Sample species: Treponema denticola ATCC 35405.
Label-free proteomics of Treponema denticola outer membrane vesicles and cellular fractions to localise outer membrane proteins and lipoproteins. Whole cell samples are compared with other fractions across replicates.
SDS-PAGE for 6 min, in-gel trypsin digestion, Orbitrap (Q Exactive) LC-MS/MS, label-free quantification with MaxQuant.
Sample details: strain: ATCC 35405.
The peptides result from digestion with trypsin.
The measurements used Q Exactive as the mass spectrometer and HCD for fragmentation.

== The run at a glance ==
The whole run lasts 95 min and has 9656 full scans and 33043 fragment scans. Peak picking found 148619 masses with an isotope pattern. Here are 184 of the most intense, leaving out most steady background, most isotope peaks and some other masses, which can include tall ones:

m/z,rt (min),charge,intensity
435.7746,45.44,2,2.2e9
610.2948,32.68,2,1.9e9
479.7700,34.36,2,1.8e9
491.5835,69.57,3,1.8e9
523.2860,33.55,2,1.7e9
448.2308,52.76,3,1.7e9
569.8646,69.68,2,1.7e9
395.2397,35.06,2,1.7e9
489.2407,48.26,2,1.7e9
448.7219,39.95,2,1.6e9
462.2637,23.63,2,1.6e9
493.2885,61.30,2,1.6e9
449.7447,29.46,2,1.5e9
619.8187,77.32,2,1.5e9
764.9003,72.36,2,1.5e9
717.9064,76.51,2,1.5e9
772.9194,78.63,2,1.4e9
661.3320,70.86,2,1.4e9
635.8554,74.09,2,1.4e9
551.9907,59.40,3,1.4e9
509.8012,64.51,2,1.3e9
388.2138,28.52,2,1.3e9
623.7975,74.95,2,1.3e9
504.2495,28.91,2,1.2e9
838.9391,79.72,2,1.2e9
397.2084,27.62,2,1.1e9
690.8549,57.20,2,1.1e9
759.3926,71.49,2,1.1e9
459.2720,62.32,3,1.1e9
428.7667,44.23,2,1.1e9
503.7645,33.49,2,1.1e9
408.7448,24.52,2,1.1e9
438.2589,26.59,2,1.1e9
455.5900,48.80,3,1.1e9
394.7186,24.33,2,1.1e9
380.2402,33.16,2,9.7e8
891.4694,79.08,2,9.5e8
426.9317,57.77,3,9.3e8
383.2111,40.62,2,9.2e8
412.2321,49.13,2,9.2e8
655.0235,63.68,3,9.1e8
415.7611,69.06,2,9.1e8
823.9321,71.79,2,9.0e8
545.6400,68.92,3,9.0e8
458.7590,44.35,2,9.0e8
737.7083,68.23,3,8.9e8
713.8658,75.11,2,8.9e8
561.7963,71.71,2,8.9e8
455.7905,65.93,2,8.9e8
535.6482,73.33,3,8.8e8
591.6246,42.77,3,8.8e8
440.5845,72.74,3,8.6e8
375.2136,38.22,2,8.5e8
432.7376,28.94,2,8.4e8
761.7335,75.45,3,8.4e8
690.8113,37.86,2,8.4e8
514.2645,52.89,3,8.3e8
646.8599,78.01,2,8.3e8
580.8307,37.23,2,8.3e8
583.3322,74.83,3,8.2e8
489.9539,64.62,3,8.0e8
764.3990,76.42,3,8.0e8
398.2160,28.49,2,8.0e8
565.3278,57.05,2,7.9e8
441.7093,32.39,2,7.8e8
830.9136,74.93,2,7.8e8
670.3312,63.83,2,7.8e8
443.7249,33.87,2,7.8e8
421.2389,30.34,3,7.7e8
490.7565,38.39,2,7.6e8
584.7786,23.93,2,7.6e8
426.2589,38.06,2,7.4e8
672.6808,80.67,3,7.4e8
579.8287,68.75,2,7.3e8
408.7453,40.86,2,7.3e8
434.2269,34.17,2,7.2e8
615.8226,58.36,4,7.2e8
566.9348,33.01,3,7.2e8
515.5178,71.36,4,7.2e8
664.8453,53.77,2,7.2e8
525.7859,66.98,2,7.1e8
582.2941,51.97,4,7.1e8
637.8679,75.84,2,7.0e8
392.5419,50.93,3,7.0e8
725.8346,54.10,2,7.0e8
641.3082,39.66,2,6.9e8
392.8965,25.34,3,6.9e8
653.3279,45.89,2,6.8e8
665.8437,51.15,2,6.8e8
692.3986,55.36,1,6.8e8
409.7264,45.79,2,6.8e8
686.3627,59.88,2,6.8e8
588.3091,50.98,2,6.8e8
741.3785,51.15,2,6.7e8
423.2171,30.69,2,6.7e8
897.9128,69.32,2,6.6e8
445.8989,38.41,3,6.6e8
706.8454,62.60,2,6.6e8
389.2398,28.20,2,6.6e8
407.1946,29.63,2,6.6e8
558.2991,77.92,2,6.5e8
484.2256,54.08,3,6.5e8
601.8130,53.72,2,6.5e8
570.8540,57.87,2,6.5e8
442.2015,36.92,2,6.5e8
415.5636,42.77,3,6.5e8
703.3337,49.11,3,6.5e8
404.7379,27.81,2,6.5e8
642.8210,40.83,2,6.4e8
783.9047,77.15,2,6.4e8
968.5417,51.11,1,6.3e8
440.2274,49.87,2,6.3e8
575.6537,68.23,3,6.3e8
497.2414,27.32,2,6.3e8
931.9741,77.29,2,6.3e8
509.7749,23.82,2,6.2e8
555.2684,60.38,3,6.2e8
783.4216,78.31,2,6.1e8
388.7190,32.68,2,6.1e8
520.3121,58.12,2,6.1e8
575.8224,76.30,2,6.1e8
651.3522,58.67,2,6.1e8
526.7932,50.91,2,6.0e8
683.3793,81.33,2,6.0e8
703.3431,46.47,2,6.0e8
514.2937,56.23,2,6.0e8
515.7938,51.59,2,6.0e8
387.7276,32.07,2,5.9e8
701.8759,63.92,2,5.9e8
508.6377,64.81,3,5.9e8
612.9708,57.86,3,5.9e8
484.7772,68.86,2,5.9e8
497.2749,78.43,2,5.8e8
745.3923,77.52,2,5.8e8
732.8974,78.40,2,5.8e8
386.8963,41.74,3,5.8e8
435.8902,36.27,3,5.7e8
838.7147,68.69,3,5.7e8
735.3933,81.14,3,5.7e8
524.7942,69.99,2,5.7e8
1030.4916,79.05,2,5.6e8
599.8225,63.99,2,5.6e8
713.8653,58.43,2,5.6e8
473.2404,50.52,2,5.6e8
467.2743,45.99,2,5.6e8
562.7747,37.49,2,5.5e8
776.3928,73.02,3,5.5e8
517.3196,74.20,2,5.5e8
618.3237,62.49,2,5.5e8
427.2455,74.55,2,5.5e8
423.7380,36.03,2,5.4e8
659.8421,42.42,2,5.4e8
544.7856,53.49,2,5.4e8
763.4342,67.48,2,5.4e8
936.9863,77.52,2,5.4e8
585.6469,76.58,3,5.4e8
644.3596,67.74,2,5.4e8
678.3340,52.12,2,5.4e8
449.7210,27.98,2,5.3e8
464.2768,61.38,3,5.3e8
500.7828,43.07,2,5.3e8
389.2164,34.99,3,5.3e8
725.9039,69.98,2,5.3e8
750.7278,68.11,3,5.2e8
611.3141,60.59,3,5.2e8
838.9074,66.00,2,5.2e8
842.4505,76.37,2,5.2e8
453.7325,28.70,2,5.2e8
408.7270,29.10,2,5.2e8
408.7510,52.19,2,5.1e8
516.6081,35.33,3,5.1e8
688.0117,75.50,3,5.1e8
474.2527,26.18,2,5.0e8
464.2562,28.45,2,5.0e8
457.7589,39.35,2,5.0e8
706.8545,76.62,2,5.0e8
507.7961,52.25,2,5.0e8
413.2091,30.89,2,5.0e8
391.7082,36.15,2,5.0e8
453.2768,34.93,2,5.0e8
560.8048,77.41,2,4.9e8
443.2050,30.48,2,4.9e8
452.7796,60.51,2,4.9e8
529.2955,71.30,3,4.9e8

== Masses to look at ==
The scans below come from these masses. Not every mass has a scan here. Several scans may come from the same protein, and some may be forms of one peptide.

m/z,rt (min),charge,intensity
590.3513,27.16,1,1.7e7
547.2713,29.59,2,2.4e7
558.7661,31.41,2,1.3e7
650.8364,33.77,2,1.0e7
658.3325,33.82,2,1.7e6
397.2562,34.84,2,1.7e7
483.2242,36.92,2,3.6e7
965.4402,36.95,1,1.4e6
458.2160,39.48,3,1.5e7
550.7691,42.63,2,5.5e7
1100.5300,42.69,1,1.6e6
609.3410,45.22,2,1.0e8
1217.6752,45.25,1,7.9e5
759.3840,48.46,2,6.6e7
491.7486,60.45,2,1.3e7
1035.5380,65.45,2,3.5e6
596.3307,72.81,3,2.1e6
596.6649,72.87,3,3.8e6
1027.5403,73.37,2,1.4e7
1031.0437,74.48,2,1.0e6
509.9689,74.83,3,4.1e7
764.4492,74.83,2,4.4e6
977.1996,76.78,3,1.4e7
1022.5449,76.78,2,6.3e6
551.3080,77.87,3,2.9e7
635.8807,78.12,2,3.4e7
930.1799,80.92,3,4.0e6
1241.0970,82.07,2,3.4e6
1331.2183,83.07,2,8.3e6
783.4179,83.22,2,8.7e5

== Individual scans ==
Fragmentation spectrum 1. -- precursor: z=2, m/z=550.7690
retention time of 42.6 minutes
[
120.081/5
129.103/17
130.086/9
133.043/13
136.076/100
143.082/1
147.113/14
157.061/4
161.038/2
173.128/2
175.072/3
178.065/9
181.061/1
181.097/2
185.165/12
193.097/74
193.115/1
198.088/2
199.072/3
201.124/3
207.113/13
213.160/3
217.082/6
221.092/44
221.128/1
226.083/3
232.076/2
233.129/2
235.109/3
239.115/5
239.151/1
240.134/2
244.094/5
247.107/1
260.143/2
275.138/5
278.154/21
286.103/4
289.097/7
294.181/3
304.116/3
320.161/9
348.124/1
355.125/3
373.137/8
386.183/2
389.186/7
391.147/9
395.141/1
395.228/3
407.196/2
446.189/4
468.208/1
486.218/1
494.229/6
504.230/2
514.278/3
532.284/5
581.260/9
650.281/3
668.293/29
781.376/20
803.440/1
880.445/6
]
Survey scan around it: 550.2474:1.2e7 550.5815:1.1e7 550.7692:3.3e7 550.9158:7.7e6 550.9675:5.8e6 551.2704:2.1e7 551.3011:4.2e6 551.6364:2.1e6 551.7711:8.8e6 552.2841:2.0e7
Ions assigned:
136.076	Imm-Y
193.097	a2
221.092	b2
668.293	y6
278.154	y2
781.376	y7
129.103	y1-H2O
147.113	y1
185.165	int. VI-CO
391.147	int. SSSE
581.260	y5
130.086	y1-NH3
320.161	b3
389.186	y3-H2O
880.445	y8
494.229	y4
217.082	int. SE
157.061	int. SS-H2O
286.103	int. SSE-H2O
201.124	int. IS
213.160	int. VI
650.281	y6-H2O
175.072	int. SS
199.072	int. SE-H2O
304.116	int. SSE
407.196	y3
260.143	y2-H2O
173.128	int. IS-CO
348.124	int. SEM
Call: GYVISSSEMK
Assignment confidence: near certain, 99%
Source protein: Lipoprotein, putative (TDE_0951, Q73P48)

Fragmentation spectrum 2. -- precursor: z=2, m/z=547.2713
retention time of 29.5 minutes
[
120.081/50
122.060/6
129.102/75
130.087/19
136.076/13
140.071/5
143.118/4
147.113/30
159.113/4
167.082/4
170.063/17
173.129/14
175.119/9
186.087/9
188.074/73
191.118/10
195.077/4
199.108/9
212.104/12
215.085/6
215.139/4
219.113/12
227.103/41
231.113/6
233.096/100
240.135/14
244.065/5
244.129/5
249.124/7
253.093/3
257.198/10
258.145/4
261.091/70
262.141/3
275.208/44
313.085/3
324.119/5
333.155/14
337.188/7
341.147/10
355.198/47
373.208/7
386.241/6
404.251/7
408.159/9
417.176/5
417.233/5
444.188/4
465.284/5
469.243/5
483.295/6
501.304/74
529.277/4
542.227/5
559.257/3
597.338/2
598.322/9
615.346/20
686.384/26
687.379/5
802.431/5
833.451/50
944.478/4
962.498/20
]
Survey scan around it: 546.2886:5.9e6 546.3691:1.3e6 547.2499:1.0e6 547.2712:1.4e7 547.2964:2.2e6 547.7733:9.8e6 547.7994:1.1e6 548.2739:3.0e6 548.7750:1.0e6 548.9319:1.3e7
Ions assigned:
233.096	a2
129.102	y1-H2O
501.304	y4
261.091	b2
120.081	Imm-F
833.451	y7
355.198	int. PEK
275.208	y2
227.103	int. PE
147.113	y1
686.384	y6
962.498	y8
615.346	y5
130.087	y1-NH3
333.155	int. FAN
240.135	int. EK-H2O
212.104	int. NP
219.113	int. FA
191.118	int. FA-CO
257.198	y2-H2O
341.147	int. NPE
598.322	y5-NH3
186.087	int. AN
408.159	b3
199.108	int. PE-CO
337.188	int. PEK-H2O
404.251	y3
483.295	y4-H2O
386.241	y3-H2O
417.233	y7^2
469.243	int. NPEK
944.478	y8-H2O
258.145	int. EK
597.338	y5-H2O
Call: MEFANPEKK
Assignment confidence: near certain, 99%
Source protein: Lipoprotein, putative (TDE_0951, Q73P48)

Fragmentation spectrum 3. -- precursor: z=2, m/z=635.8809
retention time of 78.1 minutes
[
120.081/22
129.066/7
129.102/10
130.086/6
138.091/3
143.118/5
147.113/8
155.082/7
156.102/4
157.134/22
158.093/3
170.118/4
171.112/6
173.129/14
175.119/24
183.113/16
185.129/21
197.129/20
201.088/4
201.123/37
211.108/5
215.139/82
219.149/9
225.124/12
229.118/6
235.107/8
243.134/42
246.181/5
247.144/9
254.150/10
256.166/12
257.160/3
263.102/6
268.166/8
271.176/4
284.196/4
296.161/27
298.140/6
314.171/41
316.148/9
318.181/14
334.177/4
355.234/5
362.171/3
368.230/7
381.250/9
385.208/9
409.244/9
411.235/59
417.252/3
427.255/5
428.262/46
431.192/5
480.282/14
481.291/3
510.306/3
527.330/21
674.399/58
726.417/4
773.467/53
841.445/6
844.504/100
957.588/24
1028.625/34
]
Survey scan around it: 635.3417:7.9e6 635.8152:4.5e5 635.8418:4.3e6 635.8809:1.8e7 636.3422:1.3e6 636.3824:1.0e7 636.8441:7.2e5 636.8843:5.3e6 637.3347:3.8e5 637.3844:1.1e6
Ions assigned:
844.504	y8
215.139	a2
411.235	y4-NH3
674.399	y6
773.467	y7
428.262	y4
243.134	b2
314.171	b3
1028.625	y10
296.161	b3-H2O
175.119	y1
957.588	y9
120.081	Imm-F
157.134	int. IA-CO
185.129	int. IA
527.330	y5
197.129	int. VP
318.181	int. AVF
480.282	b5-H2O
225.124	b2-H2O
256.166	int. AIA
254.150	int. VPG
247.144	int. VF
219.149	int. VF-CO
409.244	b4-H2O
155.082	int. PG
171.112	int. AV
143.118	int. AV-CO
355.234	int. AIAV
427.255	b4
726.417	b7-H2O
284.196	int. IAV
158.093	y1-NH3
510.306	y5-NH3
257.160	y2-NH3
417.252	int. AVFV
Call: EIAIAVFVPGVR
Assignment confidence: near certain, 99%
Source protein: Lipoprotein, putative (TDE_0951, Q73P48)

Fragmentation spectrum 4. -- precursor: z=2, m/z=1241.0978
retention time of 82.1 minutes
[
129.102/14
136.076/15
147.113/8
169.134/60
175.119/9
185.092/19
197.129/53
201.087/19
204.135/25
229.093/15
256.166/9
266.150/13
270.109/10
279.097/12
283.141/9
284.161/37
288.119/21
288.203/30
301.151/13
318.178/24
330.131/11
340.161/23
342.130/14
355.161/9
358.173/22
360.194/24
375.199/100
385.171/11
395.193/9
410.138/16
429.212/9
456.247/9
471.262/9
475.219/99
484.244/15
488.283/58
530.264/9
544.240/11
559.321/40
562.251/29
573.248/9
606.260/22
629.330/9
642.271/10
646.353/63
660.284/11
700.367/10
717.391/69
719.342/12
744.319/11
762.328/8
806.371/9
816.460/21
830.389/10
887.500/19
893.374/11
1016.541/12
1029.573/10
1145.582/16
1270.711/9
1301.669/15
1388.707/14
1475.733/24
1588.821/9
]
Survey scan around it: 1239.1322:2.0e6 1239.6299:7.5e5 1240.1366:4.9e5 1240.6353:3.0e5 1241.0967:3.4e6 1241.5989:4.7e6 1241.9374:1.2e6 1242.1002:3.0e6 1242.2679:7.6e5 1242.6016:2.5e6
Ions assigned:
375.199	y4
475.219	int. PVYD
717.391	y8
646.353	y7
169.134	int. PV-CO
488.283	y5
197.129	int. PV
559.321	y6
284.161	int. SPV
204.135	y2
318.178	y3
1475.733	y16
360.194	int. PVY
358.173	y4-NH3
606.260	int. PVYDM
816.460	y9
288.119	b3
201.087	b2
185.092	int. SP
887.500	y10
1145.582	y12
410.138	int. YDM
229.093	int. GNG
484.244	b5
136.076	Imm-Y
1301.669	y14
1388.707	y15
129.102	y1-H2O
266.150	int. SPV-H2O
301.151	y3-NH3
1016.541	y11
719.342	int. PVYDML
279.097	int. YD
385.171	b4
744.319	b7-H2O
893.374	b8
330.131	int. EEA
700.367	y8-NH3
270.109	b3-H2O
471.262	y5-NH3
456.247	a5
1588.821	y17
629.330	y7-NH3
147.113	y1
762.328	b7
Call: AESPVYDMLSSGVEEAVASAIGNGK
Assignment confidence: near certain, 99%
Source protein: Lipoprotein, putative (TDE_0951, Q73P48)

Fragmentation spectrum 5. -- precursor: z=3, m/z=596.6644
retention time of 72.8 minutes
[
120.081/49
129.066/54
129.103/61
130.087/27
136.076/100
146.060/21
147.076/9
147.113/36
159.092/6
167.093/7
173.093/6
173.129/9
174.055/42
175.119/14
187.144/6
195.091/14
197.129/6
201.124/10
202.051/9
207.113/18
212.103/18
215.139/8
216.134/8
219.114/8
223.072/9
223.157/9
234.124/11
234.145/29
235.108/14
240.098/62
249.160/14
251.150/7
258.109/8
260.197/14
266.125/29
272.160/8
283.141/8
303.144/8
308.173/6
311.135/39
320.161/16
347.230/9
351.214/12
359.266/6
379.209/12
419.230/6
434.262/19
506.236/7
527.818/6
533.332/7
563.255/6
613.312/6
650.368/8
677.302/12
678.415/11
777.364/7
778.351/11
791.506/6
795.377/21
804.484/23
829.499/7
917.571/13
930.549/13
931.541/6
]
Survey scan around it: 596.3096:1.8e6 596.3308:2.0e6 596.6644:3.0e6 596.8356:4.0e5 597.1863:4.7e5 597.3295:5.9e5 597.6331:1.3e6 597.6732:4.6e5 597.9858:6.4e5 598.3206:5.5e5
Ions assigned:
136.076	Imm-Y
240.098	b2-H2O
129.103	y1-H2O
311.135	b3-H2O
147.113	y1
266.125	int. AGH
234.145	y2
130.087	y1-NH3
804.484	y8
434.262	y4
917.571	y9
379.209	int. IAGH
347.230	y3
272.160	int. ISA
216.134	y2-H2O
258.109	b2
533.332	y5
419.230	int. AYIA
527.818	y10^2
308.173	int. GHI
Call: EQAYIAGHISALVSLSK selected as M+1
Assignment confidence: near certain, 99%
Source protein: Lipoprotein, putative (TDE_0951, Q73P48)

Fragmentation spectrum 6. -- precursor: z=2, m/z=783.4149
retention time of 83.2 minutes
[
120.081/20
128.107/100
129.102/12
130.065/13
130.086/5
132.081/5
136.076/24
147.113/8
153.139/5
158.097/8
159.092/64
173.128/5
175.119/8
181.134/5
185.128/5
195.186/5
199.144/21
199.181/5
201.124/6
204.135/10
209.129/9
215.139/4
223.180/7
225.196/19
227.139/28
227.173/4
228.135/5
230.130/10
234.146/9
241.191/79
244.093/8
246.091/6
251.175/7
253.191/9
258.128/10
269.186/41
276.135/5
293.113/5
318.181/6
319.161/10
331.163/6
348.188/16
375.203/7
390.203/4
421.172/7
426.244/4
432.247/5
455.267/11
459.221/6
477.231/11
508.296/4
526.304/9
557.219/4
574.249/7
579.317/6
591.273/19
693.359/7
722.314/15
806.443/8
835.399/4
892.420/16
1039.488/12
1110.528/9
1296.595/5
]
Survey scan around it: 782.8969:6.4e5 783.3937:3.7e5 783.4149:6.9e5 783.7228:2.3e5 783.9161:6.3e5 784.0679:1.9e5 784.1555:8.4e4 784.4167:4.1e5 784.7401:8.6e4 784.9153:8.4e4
Ions assigned:
128.107	a1
227.139	b2
136.076	Imm-Y
199.144	a2
120.081	Imm-F
129.102	y1-H2O
204.135	y2
319.161	y3
209.129	b2-H2O
147.113	y1
806.443	y7
693.359	y6
421.172	int. YEQ
375.203	int. LNF
579.317	y5
432.247	y4
130.086	y1-NH3
390.203	b3
Call: [Acetyl]-LAYEQILNFIDGK
Assignment confidence: likely, 80%
Source protein: Lipoprotein, putative (TDE_0951, Q73P48), if the peptide is right

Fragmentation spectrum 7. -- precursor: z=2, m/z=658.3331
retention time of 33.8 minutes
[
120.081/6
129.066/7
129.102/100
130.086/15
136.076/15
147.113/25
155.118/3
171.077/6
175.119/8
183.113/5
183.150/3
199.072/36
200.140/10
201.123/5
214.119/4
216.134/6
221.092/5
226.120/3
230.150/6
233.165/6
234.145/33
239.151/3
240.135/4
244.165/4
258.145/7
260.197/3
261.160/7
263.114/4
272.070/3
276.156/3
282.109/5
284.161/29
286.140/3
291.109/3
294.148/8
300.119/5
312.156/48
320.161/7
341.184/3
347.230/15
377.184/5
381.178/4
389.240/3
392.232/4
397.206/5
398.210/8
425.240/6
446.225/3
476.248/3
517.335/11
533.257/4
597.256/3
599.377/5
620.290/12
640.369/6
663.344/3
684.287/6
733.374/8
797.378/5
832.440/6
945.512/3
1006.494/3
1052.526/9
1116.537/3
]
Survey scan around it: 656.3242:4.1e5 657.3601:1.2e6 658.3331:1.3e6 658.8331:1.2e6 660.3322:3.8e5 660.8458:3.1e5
Ions assigned:
129.102	y1-H2O
147.113	y1
136.076	Imm-Y
130.086	y1-NH3
620.290	y6-CH4SO
200.140	b2
1052.526	y10-CH4SO
294.148	y2
733.374	y7-CH4SO
832.440	y8-CH4SO
684.287	y6
230.150	y2-CH4SO
797.378	y7
183.113	b2-NH3
533.257	y5-CH4SO
240.135	b3-NH3
239.151	b3-H2O
446.225	y4-CH4SO
597.256	y5
Call: AKGYVISSSEM[Oxidation]K
Assignment confidence: near certain, 99%
Source protein: Lipoprotein, putative (TDE_0951, Q73P48)

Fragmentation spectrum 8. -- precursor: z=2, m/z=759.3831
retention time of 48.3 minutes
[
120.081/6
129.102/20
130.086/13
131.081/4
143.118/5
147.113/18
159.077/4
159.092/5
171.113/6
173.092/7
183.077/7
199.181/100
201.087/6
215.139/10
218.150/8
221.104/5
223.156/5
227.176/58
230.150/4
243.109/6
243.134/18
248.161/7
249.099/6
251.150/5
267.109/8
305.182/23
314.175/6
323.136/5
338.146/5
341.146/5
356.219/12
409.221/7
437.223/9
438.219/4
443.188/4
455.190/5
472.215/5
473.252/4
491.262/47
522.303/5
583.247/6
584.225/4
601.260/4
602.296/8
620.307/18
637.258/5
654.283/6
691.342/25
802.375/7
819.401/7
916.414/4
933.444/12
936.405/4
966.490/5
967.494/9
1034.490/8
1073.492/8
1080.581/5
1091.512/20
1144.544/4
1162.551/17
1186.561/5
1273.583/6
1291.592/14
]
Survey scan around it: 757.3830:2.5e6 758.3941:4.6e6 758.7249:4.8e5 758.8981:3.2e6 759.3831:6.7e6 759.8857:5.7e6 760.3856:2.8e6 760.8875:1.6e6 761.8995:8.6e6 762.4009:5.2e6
Ions assigned:
199.181	a2
227.176	b2
491.262	y4
691.342	y6
305.182	y3
1091.512	y10
129.102	y1-H2O
620.307	y5
243.134	int. LE
147.113	y1
1162.551	y11
1291.592	y12
130.086	y1-NH3
356.219	b3
933.444	y8
215.139	int. LE-CO
602.296	y5-H2O
1034.490	y9
248.161	y2
802.375	y7-NH3
183.077	int. EA-H2O
173.092	int. EA-CO
819.401	y7
243.109	int. NQ
201.087	int. EA
1273.583	y12-H2O
159.092	Imm-W
473.252	y4-H2O
131.081	int. GT-CO
916.414	y8-NH3
1144.544	y11-H2O
443.188	int. NQAE
159.077	int. GT
230.150	y2-H2O
Call: ILEAGTNQAEWGTK
Assignment confidence: near certain, 99%
Source protein: Lipoprotein, putative (TDE_0951, Q73P48)

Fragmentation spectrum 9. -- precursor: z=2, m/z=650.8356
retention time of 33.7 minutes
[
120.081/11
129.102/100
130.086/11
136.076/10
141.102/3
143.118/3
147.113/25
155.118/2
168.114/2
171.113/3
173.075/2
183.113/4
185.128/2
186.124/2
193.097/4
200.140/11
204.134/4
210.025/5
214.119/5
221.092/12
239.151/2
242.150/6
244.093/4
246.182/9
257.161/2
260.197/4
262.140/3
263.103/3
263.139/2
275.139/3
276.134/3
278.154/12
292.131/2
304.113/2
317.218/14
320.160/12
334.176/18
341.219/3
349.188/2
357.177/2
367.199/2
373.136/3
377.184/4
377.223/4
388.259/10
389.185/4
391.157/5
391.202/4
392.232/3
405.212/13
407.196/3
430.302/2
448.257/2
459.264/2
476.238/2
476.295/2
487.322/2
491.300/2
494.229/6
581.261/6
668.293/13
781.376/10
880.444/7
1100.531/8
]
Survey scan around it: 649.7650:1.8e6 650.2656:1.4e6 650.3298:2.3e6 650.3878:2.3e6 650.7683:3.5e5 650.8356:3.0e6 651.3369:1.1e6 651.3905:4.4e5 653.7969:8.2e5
Ions assigned:
129.102	y1-H2O
147.113	y1
668.293	y6
320.160	int. GYV
278.154	y2
130.086	y1-NH3
200.140	b2
136.076	Imm-Y
781.376	y7
1100.531	y10
880.444	y8
581.261	y5
494.229	y4
183.113	b2-NH3
389.185	y3-H2O
407.196	y3
448.257	int. KGYV
239.151	b3-H2O
257.161	b3
304.113	int. SSE
349.188	int. KGY
Call: AKGYVISSSEMK selected as M+1
Assignment confidence: near certain, 99%
Source protein: Lipoprotein, putative (TDE_0951, Q73P48)

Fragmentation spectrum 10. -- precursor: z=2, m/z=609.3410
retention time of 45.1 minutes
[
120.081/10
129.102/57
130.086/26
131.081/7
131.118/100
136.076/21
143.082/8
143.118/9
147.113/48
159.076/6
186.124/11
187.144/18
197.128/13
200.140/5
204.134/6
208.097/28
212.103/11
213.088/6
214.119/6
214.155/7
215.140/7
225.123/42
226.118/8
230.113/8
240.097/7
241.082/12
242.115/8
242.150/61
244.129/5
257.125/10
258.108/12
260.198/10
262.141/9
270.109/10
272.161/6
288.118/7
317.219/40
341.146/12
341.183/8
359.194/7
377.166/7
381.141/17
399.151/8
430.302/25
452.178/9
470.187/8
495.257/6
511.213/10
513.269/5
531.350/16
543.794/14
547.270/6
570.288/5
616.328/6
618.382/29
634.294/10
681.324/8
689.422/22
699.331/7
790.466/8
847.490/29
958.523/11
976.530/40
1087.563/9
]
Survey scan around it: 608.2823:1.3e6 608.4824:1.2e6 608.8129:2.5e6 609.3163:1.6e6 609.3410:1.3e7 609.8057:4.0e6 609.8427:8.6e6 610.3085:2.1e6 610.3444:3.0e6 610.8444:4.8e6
Ions assigned:
242.150	b2
129.102	y1-H2O
147.113	y1
225.123	b2-NH3
317.219	y3
976.530	y10
847.490	y9
618.382	y6
130.086	y1-NH3
430.302	y4
689.422	y7
187.144	int. TL-CO
531.350	y5
543.794	y11-H2O^2
197.128	int. TL-H2O
258.108	int. QE
958.523	y10-H2O
212.103	int. GTA-H2O
260.198	y2
270.109	int. EGT-H2O
1087.563	y11-NH3
790.466	y8
230.113	int. GTA
214.155	a2
359.194	int. STLG
215.140	int. TL
240.097	int. QE-H2O
131.081	int. GT-CO
288.118	int. EGT
272.161	int. TLG
159.076	int. GT
Call: LQEGTASTLGIK
Assignment confidence: near certain, 99%
Source protein: Lipoprotein, putative (TDE_0951, Q73P48)

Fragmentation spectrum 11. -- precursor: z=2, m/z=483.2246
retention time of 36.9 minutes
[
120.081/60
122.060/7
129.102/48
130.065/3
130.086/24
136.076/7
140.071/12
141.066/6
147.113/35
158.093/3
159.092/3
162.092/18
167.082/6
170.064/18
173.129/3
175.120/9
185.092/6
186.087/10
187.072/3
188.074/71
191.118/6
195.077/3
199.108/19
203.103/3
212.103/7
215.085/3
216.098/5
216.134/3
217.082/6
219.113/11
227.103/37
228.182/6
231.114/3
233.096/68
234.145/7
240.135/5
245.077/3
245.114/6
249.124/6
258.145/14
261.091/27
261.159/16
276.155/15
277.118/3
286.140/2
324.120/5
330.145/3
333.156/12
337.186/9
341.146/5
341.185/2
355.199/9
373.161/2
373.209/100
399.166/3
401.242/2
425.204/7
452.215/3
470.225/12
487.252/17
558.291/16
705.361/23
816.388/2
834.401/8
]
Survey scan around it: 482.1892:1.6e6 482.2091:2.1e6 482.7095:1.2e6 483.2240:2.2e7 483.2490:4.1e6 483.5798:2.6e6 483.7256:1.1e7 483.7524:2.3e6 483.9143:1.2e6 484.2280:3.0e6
Relative to scan 2, this peptide measures about 128.09 Da lighter. Recurring here: that scan's b2 and y1. Shifted by that mass: scan 2's y3 to 276.155 (y2 here), y4 to 373.209 (y3 here), y5 to 487.252 (y4 here), y6 to 558.291 (y5 here), y7 to 705.361 (y6 here).
Ions assigned:
373.209	y3
233.096	a2
120.081	Imm-F
129.102	y1-H2O
227.103	int. PE
147.113	y1
261.091	b2
130.086	y1-NH3
705.361	y6
199.108	int. PE-CO
487.252	y4
558.291	y5
276.155	y2
258.145	y2-H2O
333.156	int. FAN
470.225	y4-NH3
219.113	int. FA
186.087	int. AN
355.199	y3-H2O
834.401	y7
212.103	int. NP
249.124	int. EF-CO
191.118	int. FA-CO
341.146	int. NPE
277.118	int. EF
158.093	int. AN-CO
816.388	y7-H2O
Call: MEFANPEK
Assignment confidence: near certain, 99%
Source protein: Lipoprotein, putative (TDE_0951, Q73P48)

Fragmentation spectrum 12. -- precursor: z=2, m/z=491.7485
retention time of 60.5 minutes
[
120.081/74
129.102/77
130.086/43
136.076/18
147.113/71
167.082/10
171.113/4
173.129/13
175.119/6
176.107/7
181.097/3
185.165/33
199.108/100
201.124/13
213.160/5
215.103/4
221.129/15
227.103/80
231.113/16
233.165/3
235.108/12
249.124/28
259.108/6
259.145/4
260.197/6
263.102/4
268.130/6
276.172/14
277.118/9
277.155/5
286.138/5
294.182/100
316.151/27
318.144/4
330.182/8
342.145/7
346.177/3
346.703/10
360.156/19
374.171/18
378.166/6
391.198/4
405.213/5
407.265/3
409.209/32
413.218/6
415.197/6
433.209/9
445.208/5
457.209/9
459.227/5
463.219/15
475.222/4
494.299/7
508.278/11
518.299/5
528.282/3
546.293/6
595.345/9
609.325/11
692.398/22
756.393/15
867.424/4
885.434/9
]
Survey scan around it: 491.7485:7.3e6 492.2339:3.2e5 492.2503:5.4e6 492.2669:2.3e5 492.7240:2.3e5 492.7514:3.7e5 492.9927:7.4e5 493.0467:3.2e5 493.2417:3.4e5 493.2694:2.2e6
Ions assigned:
294.182	y2
199.108	a2
227.103	b2
129.102	y1-H2O
120.081	Imm-F
147.113	y1
130.086	y1-NH3
409.209	y3
249.124	int. FT
316.151	int. TVD
360.156	int. EFT-H2O
374.171	b3
231.113	int. FT-H2O
463.219	int. FTVD
756.393	y6
221.129	int. FT-CO
276.172	y2-H2O
201.124	int. TV
173.129	int. TV-CO
235.108	int. DF-CO
609.325	y5
508.278	y4
457.209	b4-H2O
885.434	y7
277.118	int. EF
259.108	int. EF-H2O
378.166	int. EFT
277.155	y2-NH3
475.222	b4
263.102	int. DF
391.198	y3-H2O
867.424	y7-H2O
215.103	int. VD
346.177	a3
Call: PEFTVDFK
Assignment confidence: near certain, 99%
Source protein: Lipoprotein, putative (TDE_0951, Q73P48)

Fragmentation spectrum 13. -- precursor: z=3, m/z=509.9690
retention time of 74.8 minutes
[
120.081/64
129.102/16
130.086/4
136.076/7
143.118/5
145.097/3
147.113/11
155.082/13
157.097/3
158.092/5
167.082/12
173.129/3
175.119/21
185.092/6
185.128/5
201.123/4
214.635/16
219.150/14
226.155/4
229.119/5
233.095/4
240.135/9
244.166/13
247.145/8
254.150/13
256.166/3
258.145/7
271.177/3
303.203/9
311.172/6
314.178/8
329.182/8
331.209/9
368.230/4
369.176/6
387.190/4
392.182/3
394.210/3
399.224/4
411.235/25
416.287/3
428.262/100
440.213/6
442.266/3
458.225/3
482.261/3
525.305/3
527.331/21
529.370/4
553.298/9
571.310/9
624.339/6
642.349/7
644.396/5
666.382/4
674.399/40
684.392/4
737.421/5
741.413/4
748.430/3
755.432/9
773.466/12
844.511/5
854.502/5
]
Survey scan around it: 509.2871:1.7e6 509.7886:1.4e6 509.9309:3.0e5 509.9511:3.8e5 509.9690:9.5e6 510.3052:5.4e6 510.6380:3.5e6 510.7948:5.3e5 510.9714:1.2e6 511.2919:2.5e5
Compared with scan 3, this peptide measures about 257.14 Da heavier. The peaks in common include that scan's y1, y4, y5, y6, y7 and y8. Shifted by that mass: that scan's b3 to 571.310 (b5 here), b4 to 684.392 (b6 here).
Ions assigned:
428.262	y4
120.081	Imm-F
674.399	y6
411.235	y4-NH3
175.119	y1
527.331	y5
129.102	int. GV-CO
214.635	y4^2
219.150	int. VF-CO
254.150	int. VPG
155.082	int. PG
773.466	y7
553.298	b5-H2O
755.432	b7
240.135	b2-H2O
331.209	y3
571.310	b5
247.145	int. VF
258.145	b2
185.092	b3-H2O^2
369.176	b3-H2O
844.511	y8
737.421	b7-H2O
158.092	y1-NH3
854.502	b8
185.128	int. IA
684.392	b6
387.190	b3
666.382	b6-H2O
157.097	int. GV
482.261	b4-H2O
256.166	int. AIA
442.266	int. KEIA
Call: EKEIAIAVFVPGVR
Assignment confidence: near certain, 99%
Source protein: Lipoprotein, putative (TDE_0951, Q73P48)

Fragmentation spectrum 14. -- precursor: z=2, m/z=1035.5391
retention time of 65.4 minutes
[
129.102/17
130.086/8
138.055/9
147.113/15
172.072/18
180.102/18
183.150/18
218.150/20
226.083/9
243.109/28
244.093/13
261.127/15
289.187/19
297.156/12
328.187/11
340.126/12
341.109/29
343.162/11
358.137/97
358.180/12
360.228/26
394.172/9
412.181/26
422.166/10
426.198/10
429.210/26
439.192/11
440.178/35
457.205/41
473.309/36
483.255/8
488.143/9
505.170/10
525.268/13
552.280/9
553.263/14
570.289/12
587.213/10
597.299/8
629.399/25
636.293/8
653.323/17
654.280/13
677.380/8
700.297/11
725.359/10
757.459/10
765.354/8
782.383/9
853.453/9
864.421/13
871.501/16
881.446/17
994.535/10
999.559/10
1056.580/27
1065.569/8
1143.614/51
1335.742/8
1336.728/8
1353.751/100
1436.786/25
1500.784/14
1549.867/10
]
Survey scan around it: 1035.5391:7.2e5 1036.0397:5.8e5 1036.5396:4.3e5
Ions assigned:
1353.751	y15
358.137	b4
1143.614	y13
457.205	b5
473.309	y5
440.178	b5-NH3
341.109	b4-NH3
243.109	b3
1056.580	y12
429.210	a5
360.228	y4
629.399	y7
1436.786	y16-CH4SO
218.150	y2
289.187	y3
172.072	b2
653.323	b7-CH4SO
129.102	y1-H2O
871.501	y9
261.127	int. IM[Oxidation]
147.113	y1
553.263	b6-NH3
1500.784	y16
244.093	int. GAD
340.126	b4-H2O
570.289	b6
358.180	int. IM[Oxidation]P
343.162	int. GADV
700.297	b7-NH3
439.192	b5-H2O
328.187	int. DVI
1549.867	y17-CH4SO
757.459	y8
999.559	y11
552.280	b6-H2O
226.083	b3-NH3
130.086	y1-NH3
1335.742	y15-H2O
677.380	y15^2
483.255	int. PISGGA
1336.728	y15-NH3
Call: NGADVIM[Oxidation]PISGGANQGVLAAAK
Assignment confidence: near certain, 99%
Source protein: Lipoprotein, putative (TDE_0951, Q73P48)

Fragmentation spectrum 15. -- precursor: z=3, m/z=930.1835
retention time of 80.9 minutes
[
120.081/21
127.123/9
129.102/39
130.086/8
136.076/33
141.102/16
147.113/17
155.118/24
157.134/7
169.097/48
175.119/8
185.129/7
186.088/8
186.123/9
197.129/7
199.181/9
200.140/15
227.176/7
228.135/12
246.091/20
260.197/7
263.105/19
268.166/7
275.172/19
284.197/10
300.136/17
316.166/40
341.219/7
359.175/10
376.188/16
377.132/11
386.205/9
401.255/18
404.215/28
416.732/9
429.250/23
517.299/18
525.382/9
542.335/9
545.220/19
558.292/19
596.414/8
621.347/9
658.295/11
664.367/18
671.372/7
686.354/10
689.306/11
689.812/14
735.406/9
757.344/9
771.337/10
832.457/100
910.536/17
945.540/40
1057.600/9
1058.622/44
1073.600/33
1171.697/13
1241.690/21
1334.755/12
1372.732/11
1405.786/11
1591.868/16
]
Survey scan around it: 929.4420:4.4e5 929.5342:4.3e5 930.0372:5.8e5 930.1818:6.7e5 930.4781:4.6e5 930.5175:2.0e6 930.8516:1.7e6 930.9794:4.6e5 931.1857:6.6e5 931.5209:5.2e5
Ions assigned:
832.457	y8
169.097	int. PA
1058.622	y10
316.166	int. PAF
945.540	y9
129.102	y1-H2O
136.076	Imm-Y
1073.600	b10
404.215	y4
429.250	int. LPAF
1241.690	b12
120.081	Imm-F
246.091	int. MN
275.172	y3
558.292	int. PAFIE
545.220	int. PAMMN
517.299	y5
664.367	y6
147.113	y1
910.536	b9
300.136	int. PAM
141.102	b3-H2O^2
200.140	y2-H2O
228.135	int. NI
377.132	int. MMN
1372.732	b13
284.197	int. IGL
359.175	int. MNI
199.181	int. LI-CO
621.347	b12^2
416.732	y8^2
735.406	y7
386.205	y4-H2O
130.086	y1-NH3
596.414	b6
186.088	int. GQ
185.129	int. IA
341.219	int. NII
227.176	int. LI
157.134	int. IA-CO
Call: KIGLIAGQEYPAMMNIILPAFIEGAK
Assignment confidence: very likely, 90%
Source protein: Lipoprotein, putative (TDE_0951, Q73P48)

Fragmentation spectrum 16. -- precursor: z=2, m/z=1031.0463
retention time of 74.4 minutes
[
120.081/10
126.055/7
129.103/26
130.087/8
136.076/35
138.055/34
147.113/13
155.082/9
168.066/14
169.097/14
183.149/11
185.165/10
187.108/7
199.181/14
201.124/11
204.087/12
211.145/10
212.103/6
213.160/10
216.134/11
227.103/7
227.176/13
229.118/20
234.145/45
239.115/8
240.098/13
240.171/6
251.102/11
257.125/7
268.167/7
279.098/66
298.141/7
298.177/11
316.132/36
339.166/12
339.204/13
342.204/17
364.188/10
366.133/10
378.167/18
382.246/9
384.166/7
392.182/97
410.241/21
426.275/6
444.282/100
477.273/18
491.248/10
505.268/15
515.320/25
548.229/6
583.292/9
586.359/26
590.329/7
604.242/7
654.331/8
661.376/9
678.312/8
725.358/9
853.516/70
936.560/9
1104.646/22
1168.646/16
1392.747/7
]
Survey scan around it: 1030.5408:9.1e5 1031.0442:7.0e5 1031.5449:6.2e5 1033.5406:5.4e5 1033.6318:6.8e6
Ions assigned:
444.282	y4
392.182	b3
853.516	y9
279.098	b2
234.145	y2
316.132	int. PAM[Oxidation]
136.076	Imm-Y
129.103	y1-H2O
586.359	y6
515.320	y5
1104.646	y12-CH4SO
410.241	int. PGIAA
229.118	int. DL
477.273	a4
342.204	int. DLI
1168.646	y12
505.268	b4
199.181	int. LI-CO
169.097	int. PA
147.113	y1
227.176	int. LI
339.204	int. PGIA
298.177	int. PIS
183.149	int. PI-CO
201.124	int. IS
251.102	a2
216.134	y2-H2O
364.188	a3
213.160	int. IV
211.145	int. PI
185.165	int. IV-CO
583.292	int. PAM[Oxidation]PGI
155.082	int. PG
936.560	y10-CH4SO
130.087	y1-NH3
268.167	int. PGI
1392.747	y15-CH4SO
187.108	int. VS
426.275	y4-H2O
212.103	int. NP
Call: YDLIVSSNPAM[Oxidation]PGIAAPISK selected as M+1
Assignment confidence: near certain, 98%
Source protein: Lipoprotein, putative (TDE_0951, Q73P48)

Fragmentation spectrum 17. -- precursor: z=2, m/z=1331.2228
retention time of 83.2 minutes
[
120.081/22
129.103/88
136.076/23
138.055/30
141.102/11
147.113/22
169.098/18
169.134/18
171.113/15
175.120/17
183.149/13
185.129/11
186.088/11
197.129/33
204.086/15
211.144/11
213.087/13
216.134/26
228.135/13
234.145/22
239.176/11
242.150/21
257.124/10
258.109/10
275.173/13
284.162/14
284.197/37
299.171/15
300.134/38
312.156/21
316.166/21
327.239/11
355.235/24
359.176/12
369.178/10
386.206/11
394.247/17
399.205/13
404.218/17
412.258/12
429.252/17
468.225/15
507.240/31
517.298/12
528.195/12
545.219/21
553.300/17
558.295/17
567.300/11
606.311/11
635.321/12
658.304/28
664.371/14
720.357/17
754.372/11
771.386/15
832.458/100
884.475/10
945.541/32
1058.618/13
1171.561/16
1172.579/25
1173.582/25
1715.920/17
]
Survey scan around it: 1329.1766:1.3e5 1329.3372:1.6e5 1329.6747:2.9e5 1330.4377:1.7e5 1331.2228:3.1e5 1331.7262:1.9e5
Ions assigned:
832.458	y8
129.103	y1-H2O
284.197	b3
945.541	y9
658.304	int. PAMMNI
355.235	int. GLIA
136.076	Imm-Y
120.081	Imm-F
147.113	y1
316.166	int. PAF
545.219	int. PAMMN
242.150	int. IAG
429.252	int. LPAF
558.295	int. PAFIE
1715.920	b16
404.218	y4
171.113	b2
664.371	y6
275.173	y3
1058.618	y10
517.298	y5
359.176	int. MNI
386.206	y4-H2O
257.124	int. AGQ
258.109	int. EGA
Call: IGLIAGQEYPAMMNIILPAFIEGAK selected as M+1
Assignment confidence: very likely, 90%
Source protein: Lipoprotein, putative (TDE_0951, Q73P48)

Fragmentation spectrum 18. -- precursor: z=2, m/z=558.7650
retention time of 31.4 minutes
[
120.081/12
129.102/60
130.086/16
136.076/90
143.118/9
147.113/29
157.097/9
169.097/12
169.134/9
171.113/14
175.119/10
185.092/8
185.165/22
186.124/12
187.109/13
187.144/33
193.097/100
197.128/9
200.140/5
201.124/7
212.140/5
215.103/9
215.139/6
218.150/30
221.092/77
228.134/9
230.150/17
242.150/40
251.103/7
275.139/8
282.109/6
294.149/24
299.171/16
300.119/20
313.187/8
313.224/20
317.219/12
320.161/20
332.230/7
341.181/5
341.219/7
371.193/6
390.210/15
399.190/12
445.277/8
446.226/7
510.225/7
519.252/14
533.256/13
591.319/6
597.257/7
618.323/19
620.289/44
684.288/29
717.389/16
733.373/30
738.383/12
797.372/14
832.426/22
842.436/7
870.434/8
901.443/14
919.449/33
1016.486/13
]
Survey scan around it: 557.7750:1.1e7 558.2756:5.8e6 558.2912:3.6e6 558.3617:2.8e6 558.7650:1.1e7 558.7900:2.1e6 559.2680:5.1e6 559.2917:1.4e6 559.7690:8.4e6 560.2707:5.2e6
Compared with scan 1, the neutral mass is about 15.99 Da heavier. Shared peaks include that scan's b2, b3 and y1. Shifted by that mass: scan 1's y2 to 294.149, y4 to 510.225, y5 to 597.257, y6 to 684.288, y7 to 797.372.
Ions assigned:
193.097	a2
136.076	Imm-Y
221.092	b2
129.102	y1-H2O
620.289	y6-CH4SO
733.373	y7-CH4SO
684.288	y6
147.113	y1
294.149	y2
320.161	b3
230.150	y2-CH4SO
130.086	y1-NH3
797.372	y7
533.256	y5-CH4SO
399.190	y7^2
446.226	y4-CH4SO
597.257	y5
510.225	y4
Call: GYVISSSEM[Oxidation]K
Assignment confidence: near certain, 99%
Source protein: Lipoprotein, putative (TDE_0951, Q73P48)

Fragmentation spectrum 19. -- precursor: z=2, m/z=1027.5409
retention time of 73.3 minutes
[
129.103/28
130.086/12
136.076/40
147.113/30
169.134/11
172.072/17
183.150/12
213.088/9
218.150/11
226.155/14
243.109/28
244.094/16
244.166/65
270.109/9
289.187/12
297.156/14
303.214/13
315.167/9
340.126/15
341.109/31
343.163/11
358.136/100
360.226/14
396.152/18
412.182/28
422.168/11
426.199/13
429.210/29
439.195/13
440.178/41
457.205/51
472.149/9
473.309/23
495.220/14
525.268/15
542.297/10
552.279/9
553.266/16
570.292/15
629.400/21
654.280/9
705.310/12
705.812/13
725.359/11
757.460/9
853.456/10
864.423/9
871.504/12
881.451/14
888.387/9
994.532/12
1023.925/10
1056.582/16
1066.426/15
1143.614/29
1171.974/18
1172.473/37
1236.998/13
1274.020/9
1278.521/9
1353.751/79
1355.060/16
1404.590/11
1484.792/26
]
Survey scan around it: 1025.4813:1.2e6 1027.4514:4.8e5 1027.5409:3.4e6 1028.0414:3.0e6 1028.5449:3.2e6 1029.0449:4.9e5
Against scan 14, this peptide measures about 16.00 Da lighter. The peaks in common include scan 14's y4, y5, y7, y8, y9, y12, y13 and y15. Moved by the same mass: scan 14's y16 to 1484.792.
Ions assigned:
358.136	b4
1353.751	y15
457.205	b5
440.178	b5-NH3
341.109	b4-NH3
147.113	y1
1143.614	y13
429.210	a5
243.109	b3
129.103	y1-H2O
1484.792	y16
473.309	y5
629.400	y7
172.072	b2
244.094	int. GAD
1056.582	y12
553.266	b6-NH3
340.126	b4-H2O
570.292	b6
360.226	y4
439.195	b5-H2O
289.187	y3
130.086	y1-NH3
871.504	y9
218.150	y2
343.163	int. GADV
542.297	a6
552.279	b6-H2O
757.460	y8
315.167	int. ISGG
Call: NGADVIMPISGGANQGVLAAAK
Assignment confidence: near certain, 99%
Source protein: Lipoprotein, putative (TDE_0951, Q73P48)

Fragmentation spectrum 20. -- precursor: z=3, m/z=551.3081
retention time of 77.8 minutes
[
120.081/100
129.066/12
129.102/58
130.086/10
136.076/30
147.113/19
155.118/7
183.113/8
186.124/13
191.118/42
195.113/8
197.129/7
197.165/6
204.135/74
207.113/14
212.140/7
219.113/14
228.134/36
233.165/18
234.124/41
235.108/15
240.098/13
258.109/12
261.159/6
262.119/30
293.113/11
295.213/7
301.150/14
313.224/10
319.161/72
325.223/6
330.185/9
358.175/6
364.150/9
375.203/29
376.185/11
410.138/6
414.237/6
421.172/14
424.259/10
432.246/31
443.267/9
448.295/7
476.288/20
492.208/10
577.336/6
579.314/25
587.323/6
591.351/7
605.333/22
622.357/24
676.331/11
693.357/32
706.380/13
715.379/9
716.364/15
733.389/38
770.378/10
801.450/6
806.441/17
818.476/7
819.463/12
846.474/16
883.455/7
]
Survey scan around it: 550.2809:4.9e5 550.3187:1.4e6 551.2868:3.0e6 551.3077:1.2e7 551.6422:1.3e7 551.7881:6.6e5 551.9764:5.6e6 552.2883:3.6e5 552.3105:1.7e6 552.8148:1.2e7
Ions assigned:
120.081	Imm-F
204.135	y2
319.161	y3
129.102	y1-H2O
234.124	int. NF-CO
733.389	b6
228.134	int. LN
693.357	y6
432.246	y4
136.076	Imm-Y
262.119	int. NF
375.203	int. LNF
579.314	y5
605.333	b5
476.288	b4
147.113	y1
233.165	int. FI-CO
806.441	y7
846.474	b7
716.364	b6-NH3
235.108	int. AY
301.150	y3-H2O
207.113	int. AY-CO
421.172	int. YEQ
186.124	y2-H2O
240.098	int. EQ-H2O
258.109	int. EQ
293.113	int. YE
676.331	y6-NH3
376.185	int. FID
313.224	b3
130.086	y1-NH3
492.208	int. AYEQ
715.379	b6-H2O
364.150	int. AYE
448.295	a4
295.213	b3-H2O
818.476	a7
577.336	a5
414.237	y4-H2O
587.323	b5-H2O
261.159	int. FI
Call: KLAYEQILNFIDGK
Assignment confidence: near certain, 99%
Source protein: Lipoprotein, putative (TDE_0951, Q73P48)

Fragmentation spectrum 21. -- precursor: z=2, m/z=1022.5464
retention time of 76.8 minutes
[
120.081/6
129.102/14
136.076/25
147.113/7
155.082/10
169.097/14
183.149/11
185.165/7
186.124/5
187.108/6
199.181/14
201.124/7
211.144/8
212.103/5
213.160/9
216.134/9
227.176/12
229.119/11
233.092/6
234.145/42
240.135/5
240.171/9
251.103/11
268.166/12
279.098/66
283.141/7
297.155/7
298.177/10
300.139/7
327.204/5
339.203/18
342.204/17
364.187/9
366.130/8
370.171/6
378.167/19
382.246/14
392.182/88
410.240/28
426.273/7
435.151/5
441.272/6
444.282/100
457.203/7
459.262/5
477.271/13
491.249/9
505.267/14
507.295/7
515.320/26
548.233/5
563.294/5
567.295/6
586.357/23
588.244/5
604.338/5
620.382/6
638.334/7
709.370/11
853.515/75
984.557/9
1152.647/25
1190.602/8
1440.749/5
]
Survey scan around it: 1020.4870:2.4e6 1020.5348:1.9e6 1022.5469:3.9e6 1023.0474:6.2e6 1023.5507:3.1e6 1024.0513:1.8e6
Ions assigned:
444.282	y4
392.182	b3
853.515	y9
279.098	b2
234.145	y2
410.240	int. PGIAA
515.320	y5
136.076	Imm-Y
1152.647	y12
586.357	y6
339.203	int. PGIA
342.204	int. DLI
199.181	int. LI-CO
129.102	y1-H2O
169.097	int. PA
505.267	b4
477.271	a4
227.176	int. LI
268.166	int. PGI
229.119	int. DL
183.149	int. PI-CO
251.103	a2
298.177	int. PIS
155.082	int. PG
984.557	y10
364.187	a3
213.160	int. IV
216.134	y2-H2O
211.144	int. PI
300.139	int. PAM
185.165	int. IV-CO
507.295	int. PGIAAP
147.113	y1
426.273	y4-H2O
283.141	int. NPA
201.124	int. IS
187.108	int. VS
370.171	int. SNPA
567.295	int. PAMPGI
441.272	int. DLIV
212.103	int. NP
1440.749	y15
240.135	int. AAP
604.338	b5
Call: YDLIVSSNPAMPGIAAPISK
Assignment confidence: near certain, 99%
Source protein: Lipoprotein, putative (TDE_0951, Q73P48)

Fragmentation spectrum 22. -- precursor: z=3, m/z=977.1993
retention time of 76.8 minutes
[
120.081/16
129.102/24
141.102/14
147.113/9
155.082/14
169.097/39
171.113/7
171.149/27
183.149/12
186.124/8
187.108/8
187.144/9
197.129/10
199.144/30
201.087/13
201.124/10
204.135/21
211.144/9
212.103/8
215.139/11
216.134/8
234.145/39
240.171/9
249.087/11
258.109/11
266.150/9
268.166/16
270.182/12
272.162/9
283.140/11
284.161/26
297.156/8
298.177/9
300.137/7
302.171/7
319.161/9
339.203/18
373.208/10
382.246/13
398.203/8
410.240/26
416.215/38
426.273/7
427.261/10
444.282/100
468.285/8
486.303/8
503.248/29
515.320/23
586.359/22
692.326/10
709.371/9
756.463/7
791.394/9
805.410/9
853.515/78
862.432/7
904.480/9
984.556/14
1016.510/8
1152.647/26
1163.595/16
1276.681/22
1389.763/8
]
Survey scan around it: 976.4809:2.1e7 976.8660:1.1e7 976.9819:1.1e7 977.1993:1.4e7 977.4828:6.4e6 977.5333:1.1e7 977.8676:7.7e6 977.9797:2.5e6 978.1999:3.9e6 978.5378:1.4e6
Ions assigned:
444.282	y4
853.515	y9
234.145	y2
169.097	int. PA
410.240	int. PGIAA
1152.647	y12
284.161	b3-H2O
129.102	y1-H2O
515.320	y5
1276.681	b12
586.359	y6
339.203	int. PGIA
268.166	int. PGI
1163.595	b11
155.082	int. PG
984.556	y10
141.102	int. PA-CO
183.149	int. PI-CO
215.139	b2
283.140	int. NPA
201.124	int. SL
197.129	b2-H2O
427.261	y9^2
373.208	int. TSLA
272.162	int. SLA
187.144	a2
298.177	int. PIS
147.113	y1
211.144	int. PI
1389.763	b13
186.124	int. GK
216.134	y2-H2O
187.108	int. VS
212.103	int. NP
468.285	b5-H2O
426.273	y4-H2O
300.137	int. PAM
302.171	b3
171.113	int. AV
756.463	y8
Call: LTSLAVDGKYDLIVSSNPAMPGIAAPISK selected as M+1
Assignment confidence: near certain, 98%
Source protein: Lipoprotein, putative (TDE_0951, Q73P48)

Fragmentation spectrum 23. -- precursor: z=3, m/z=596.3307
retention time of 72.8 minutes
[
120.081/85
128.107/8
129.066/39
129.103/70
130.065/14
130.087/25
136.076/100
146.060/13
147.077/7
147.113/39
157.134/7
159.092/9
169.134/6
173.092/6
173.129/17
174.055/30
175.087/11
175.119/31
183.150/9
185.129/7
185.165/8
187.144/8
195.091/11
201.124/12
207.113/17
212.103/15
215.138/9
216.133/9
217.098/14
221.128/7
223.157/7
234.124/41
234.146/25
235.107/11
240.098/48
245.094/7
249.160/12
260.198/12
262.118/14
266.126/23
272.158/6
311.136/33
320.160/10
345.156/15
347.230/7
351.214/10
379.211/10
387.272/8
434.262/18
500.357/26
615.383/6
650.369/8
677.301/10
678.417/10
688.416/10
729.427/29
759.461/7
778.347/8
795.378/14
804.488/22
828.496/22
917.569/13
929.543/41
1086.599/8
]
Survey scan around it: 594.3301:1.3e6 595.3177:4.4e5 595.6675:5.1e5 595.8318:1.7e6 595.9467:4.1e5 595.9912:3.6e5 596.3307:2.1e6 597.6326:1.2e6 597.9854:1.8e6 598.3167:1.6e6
Ions assigned:
136.076	Imm-Y
129.103	y1-H2O
240.098	b2-H2O
147.113	y1
311.136	b3-H2O
130.087	y1-NH3
234.146	y2
266.126	int. AGH
804.488	y8
434.262	y4
917.569	y9
379.211	int. IAGH
216.133	y2-H2O
347.230	y3
Call: EQAYIAGHISALVSLSK
Assignment confidence: very likely, 90%
Source protein: Lipoprotein, putative (TDE_0951, Q73P48)

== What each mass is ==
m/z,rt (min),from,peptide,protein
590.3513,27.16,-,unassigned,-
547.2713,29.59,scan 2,MEFANPEKK,"Lipoprotein, putative (Q73P48)"
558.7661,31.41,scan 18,GYVISSSEM[Oxidation]K,"Lipoprotein, putative (Q73P48)"
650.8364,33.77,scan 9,AKGYVISSSEMK selected as M+1,"Lipoprotein, putative (Q73P48)"
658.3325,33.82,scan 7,AKGYVISSSEM[Oxidation]K,"Lipoprotein, putative (Q73P48)"
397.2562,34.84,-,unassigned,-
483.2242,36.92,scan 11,MEFANPEK,"Lipoprotein, putative (Q73P48)"
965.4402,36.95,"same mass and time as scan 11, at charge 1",MEFANPEK,"Lipoprotein, putative (Q73P48)"
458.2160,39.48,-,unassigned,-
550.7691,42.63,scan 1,GYVISSSEMK,"Lipoprotein, putative (Q73P48)"
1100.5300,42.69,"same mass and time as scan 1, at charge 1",GYVISSSEMK,"Lipoprotein, putative (Q73P48)"
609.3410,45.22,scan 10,LQEGTASTLGIK,"Lipoprotein, putative (Q73P48)"
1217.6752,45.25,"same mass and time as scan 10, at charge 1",LQEGTASTLGIK,"Lipoprotein, putative (Q73P48)"
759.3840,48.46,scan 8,ILEAGTNQAEWGTK,"Lipoprotein, putative (Q73P48)"
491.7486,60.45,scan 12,PEFTVDFK,"Lipoprotein, putative (Q73P48)"
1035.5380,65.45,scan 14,NGADVIM[Oxidation]PISGGANQGVLAAAK,"Lipoprotein, putative (Q73P48)"
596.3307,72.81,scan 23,EQAYIAGHISALVSLSK,"Lipoprotein, putative (Q73P48)"
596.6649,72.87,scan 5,EQAYIAGHISALVSLSK selected as M+1,"Lipoprotein, putative (Q73P48)"
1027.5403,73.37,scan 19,NGADVIMPISGGANQGVLAAAK,"Lipoprotein, putative (Q73P48)"
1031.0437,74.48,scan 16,YDLIVSSNPAM[Oxidation]PGIAAPISK selected as M+1,"Lipoprotein, putative (Q73P48)"
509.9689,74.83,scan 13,EKEIAIAVFVPGVR,"Lipoprotein, putative (Q73P48)"
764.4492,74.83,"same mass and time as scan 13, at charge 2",EKEIAIAVFVPGVR,"Lipoprotein, putative (Q73P48)"
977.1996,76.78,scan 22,LTSLAVDGKYDLIVSSNPAMPGIAAPISK selected as M+1,"Lipoprotein, putative (Q73P48)"
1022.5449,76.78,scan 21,YDLIVSSNPAMPGIAAPISK,"Lipoprotein, putative (Q73P48)"
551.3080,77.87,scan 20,KLAYEQILNFIDGK,"Lipoprotein, putative (Q73P48)"
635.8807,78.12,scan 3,EIAIAVFVPGVR,"Lipoprotein, putative (Q73P48)"
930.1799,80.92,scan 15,KIGLIAGQEYPAMMNIILPAFIEGAK,"Lipoprotein, putative (Q73P48)"
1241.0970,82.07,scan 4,AESPVYDMLSSGVEEAVASAIGNGK,"Lipoprotein, putative (Q73P48)"
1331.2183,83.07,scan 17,IGLIAGQEYPAMMNIILPAFIEGAK selected as M+1,"Lipoprotein, putative (Q73P48)"
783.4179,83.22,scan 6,[Acetyl]-LAYEQILNFIDGK (uncertain),"Lipoprotein, putative (Q73P48), if the peptide is right"

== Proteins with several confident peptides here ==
- Scans 1, 2, 3, 4, 5, 7, 8, 9, 10, 11, 12, 13, 14, 15, 16, 17, 18, 19, 20, 21, 22 and 23: 17 peptides of Lipoprotein, putative (TDE_0951, Q73P48). These scans cover residues 32-70, 76-118, 147-197, 201-208, 229-250, 267-278 and 281-306 of its 348 residues. Scan 6 may belong here too.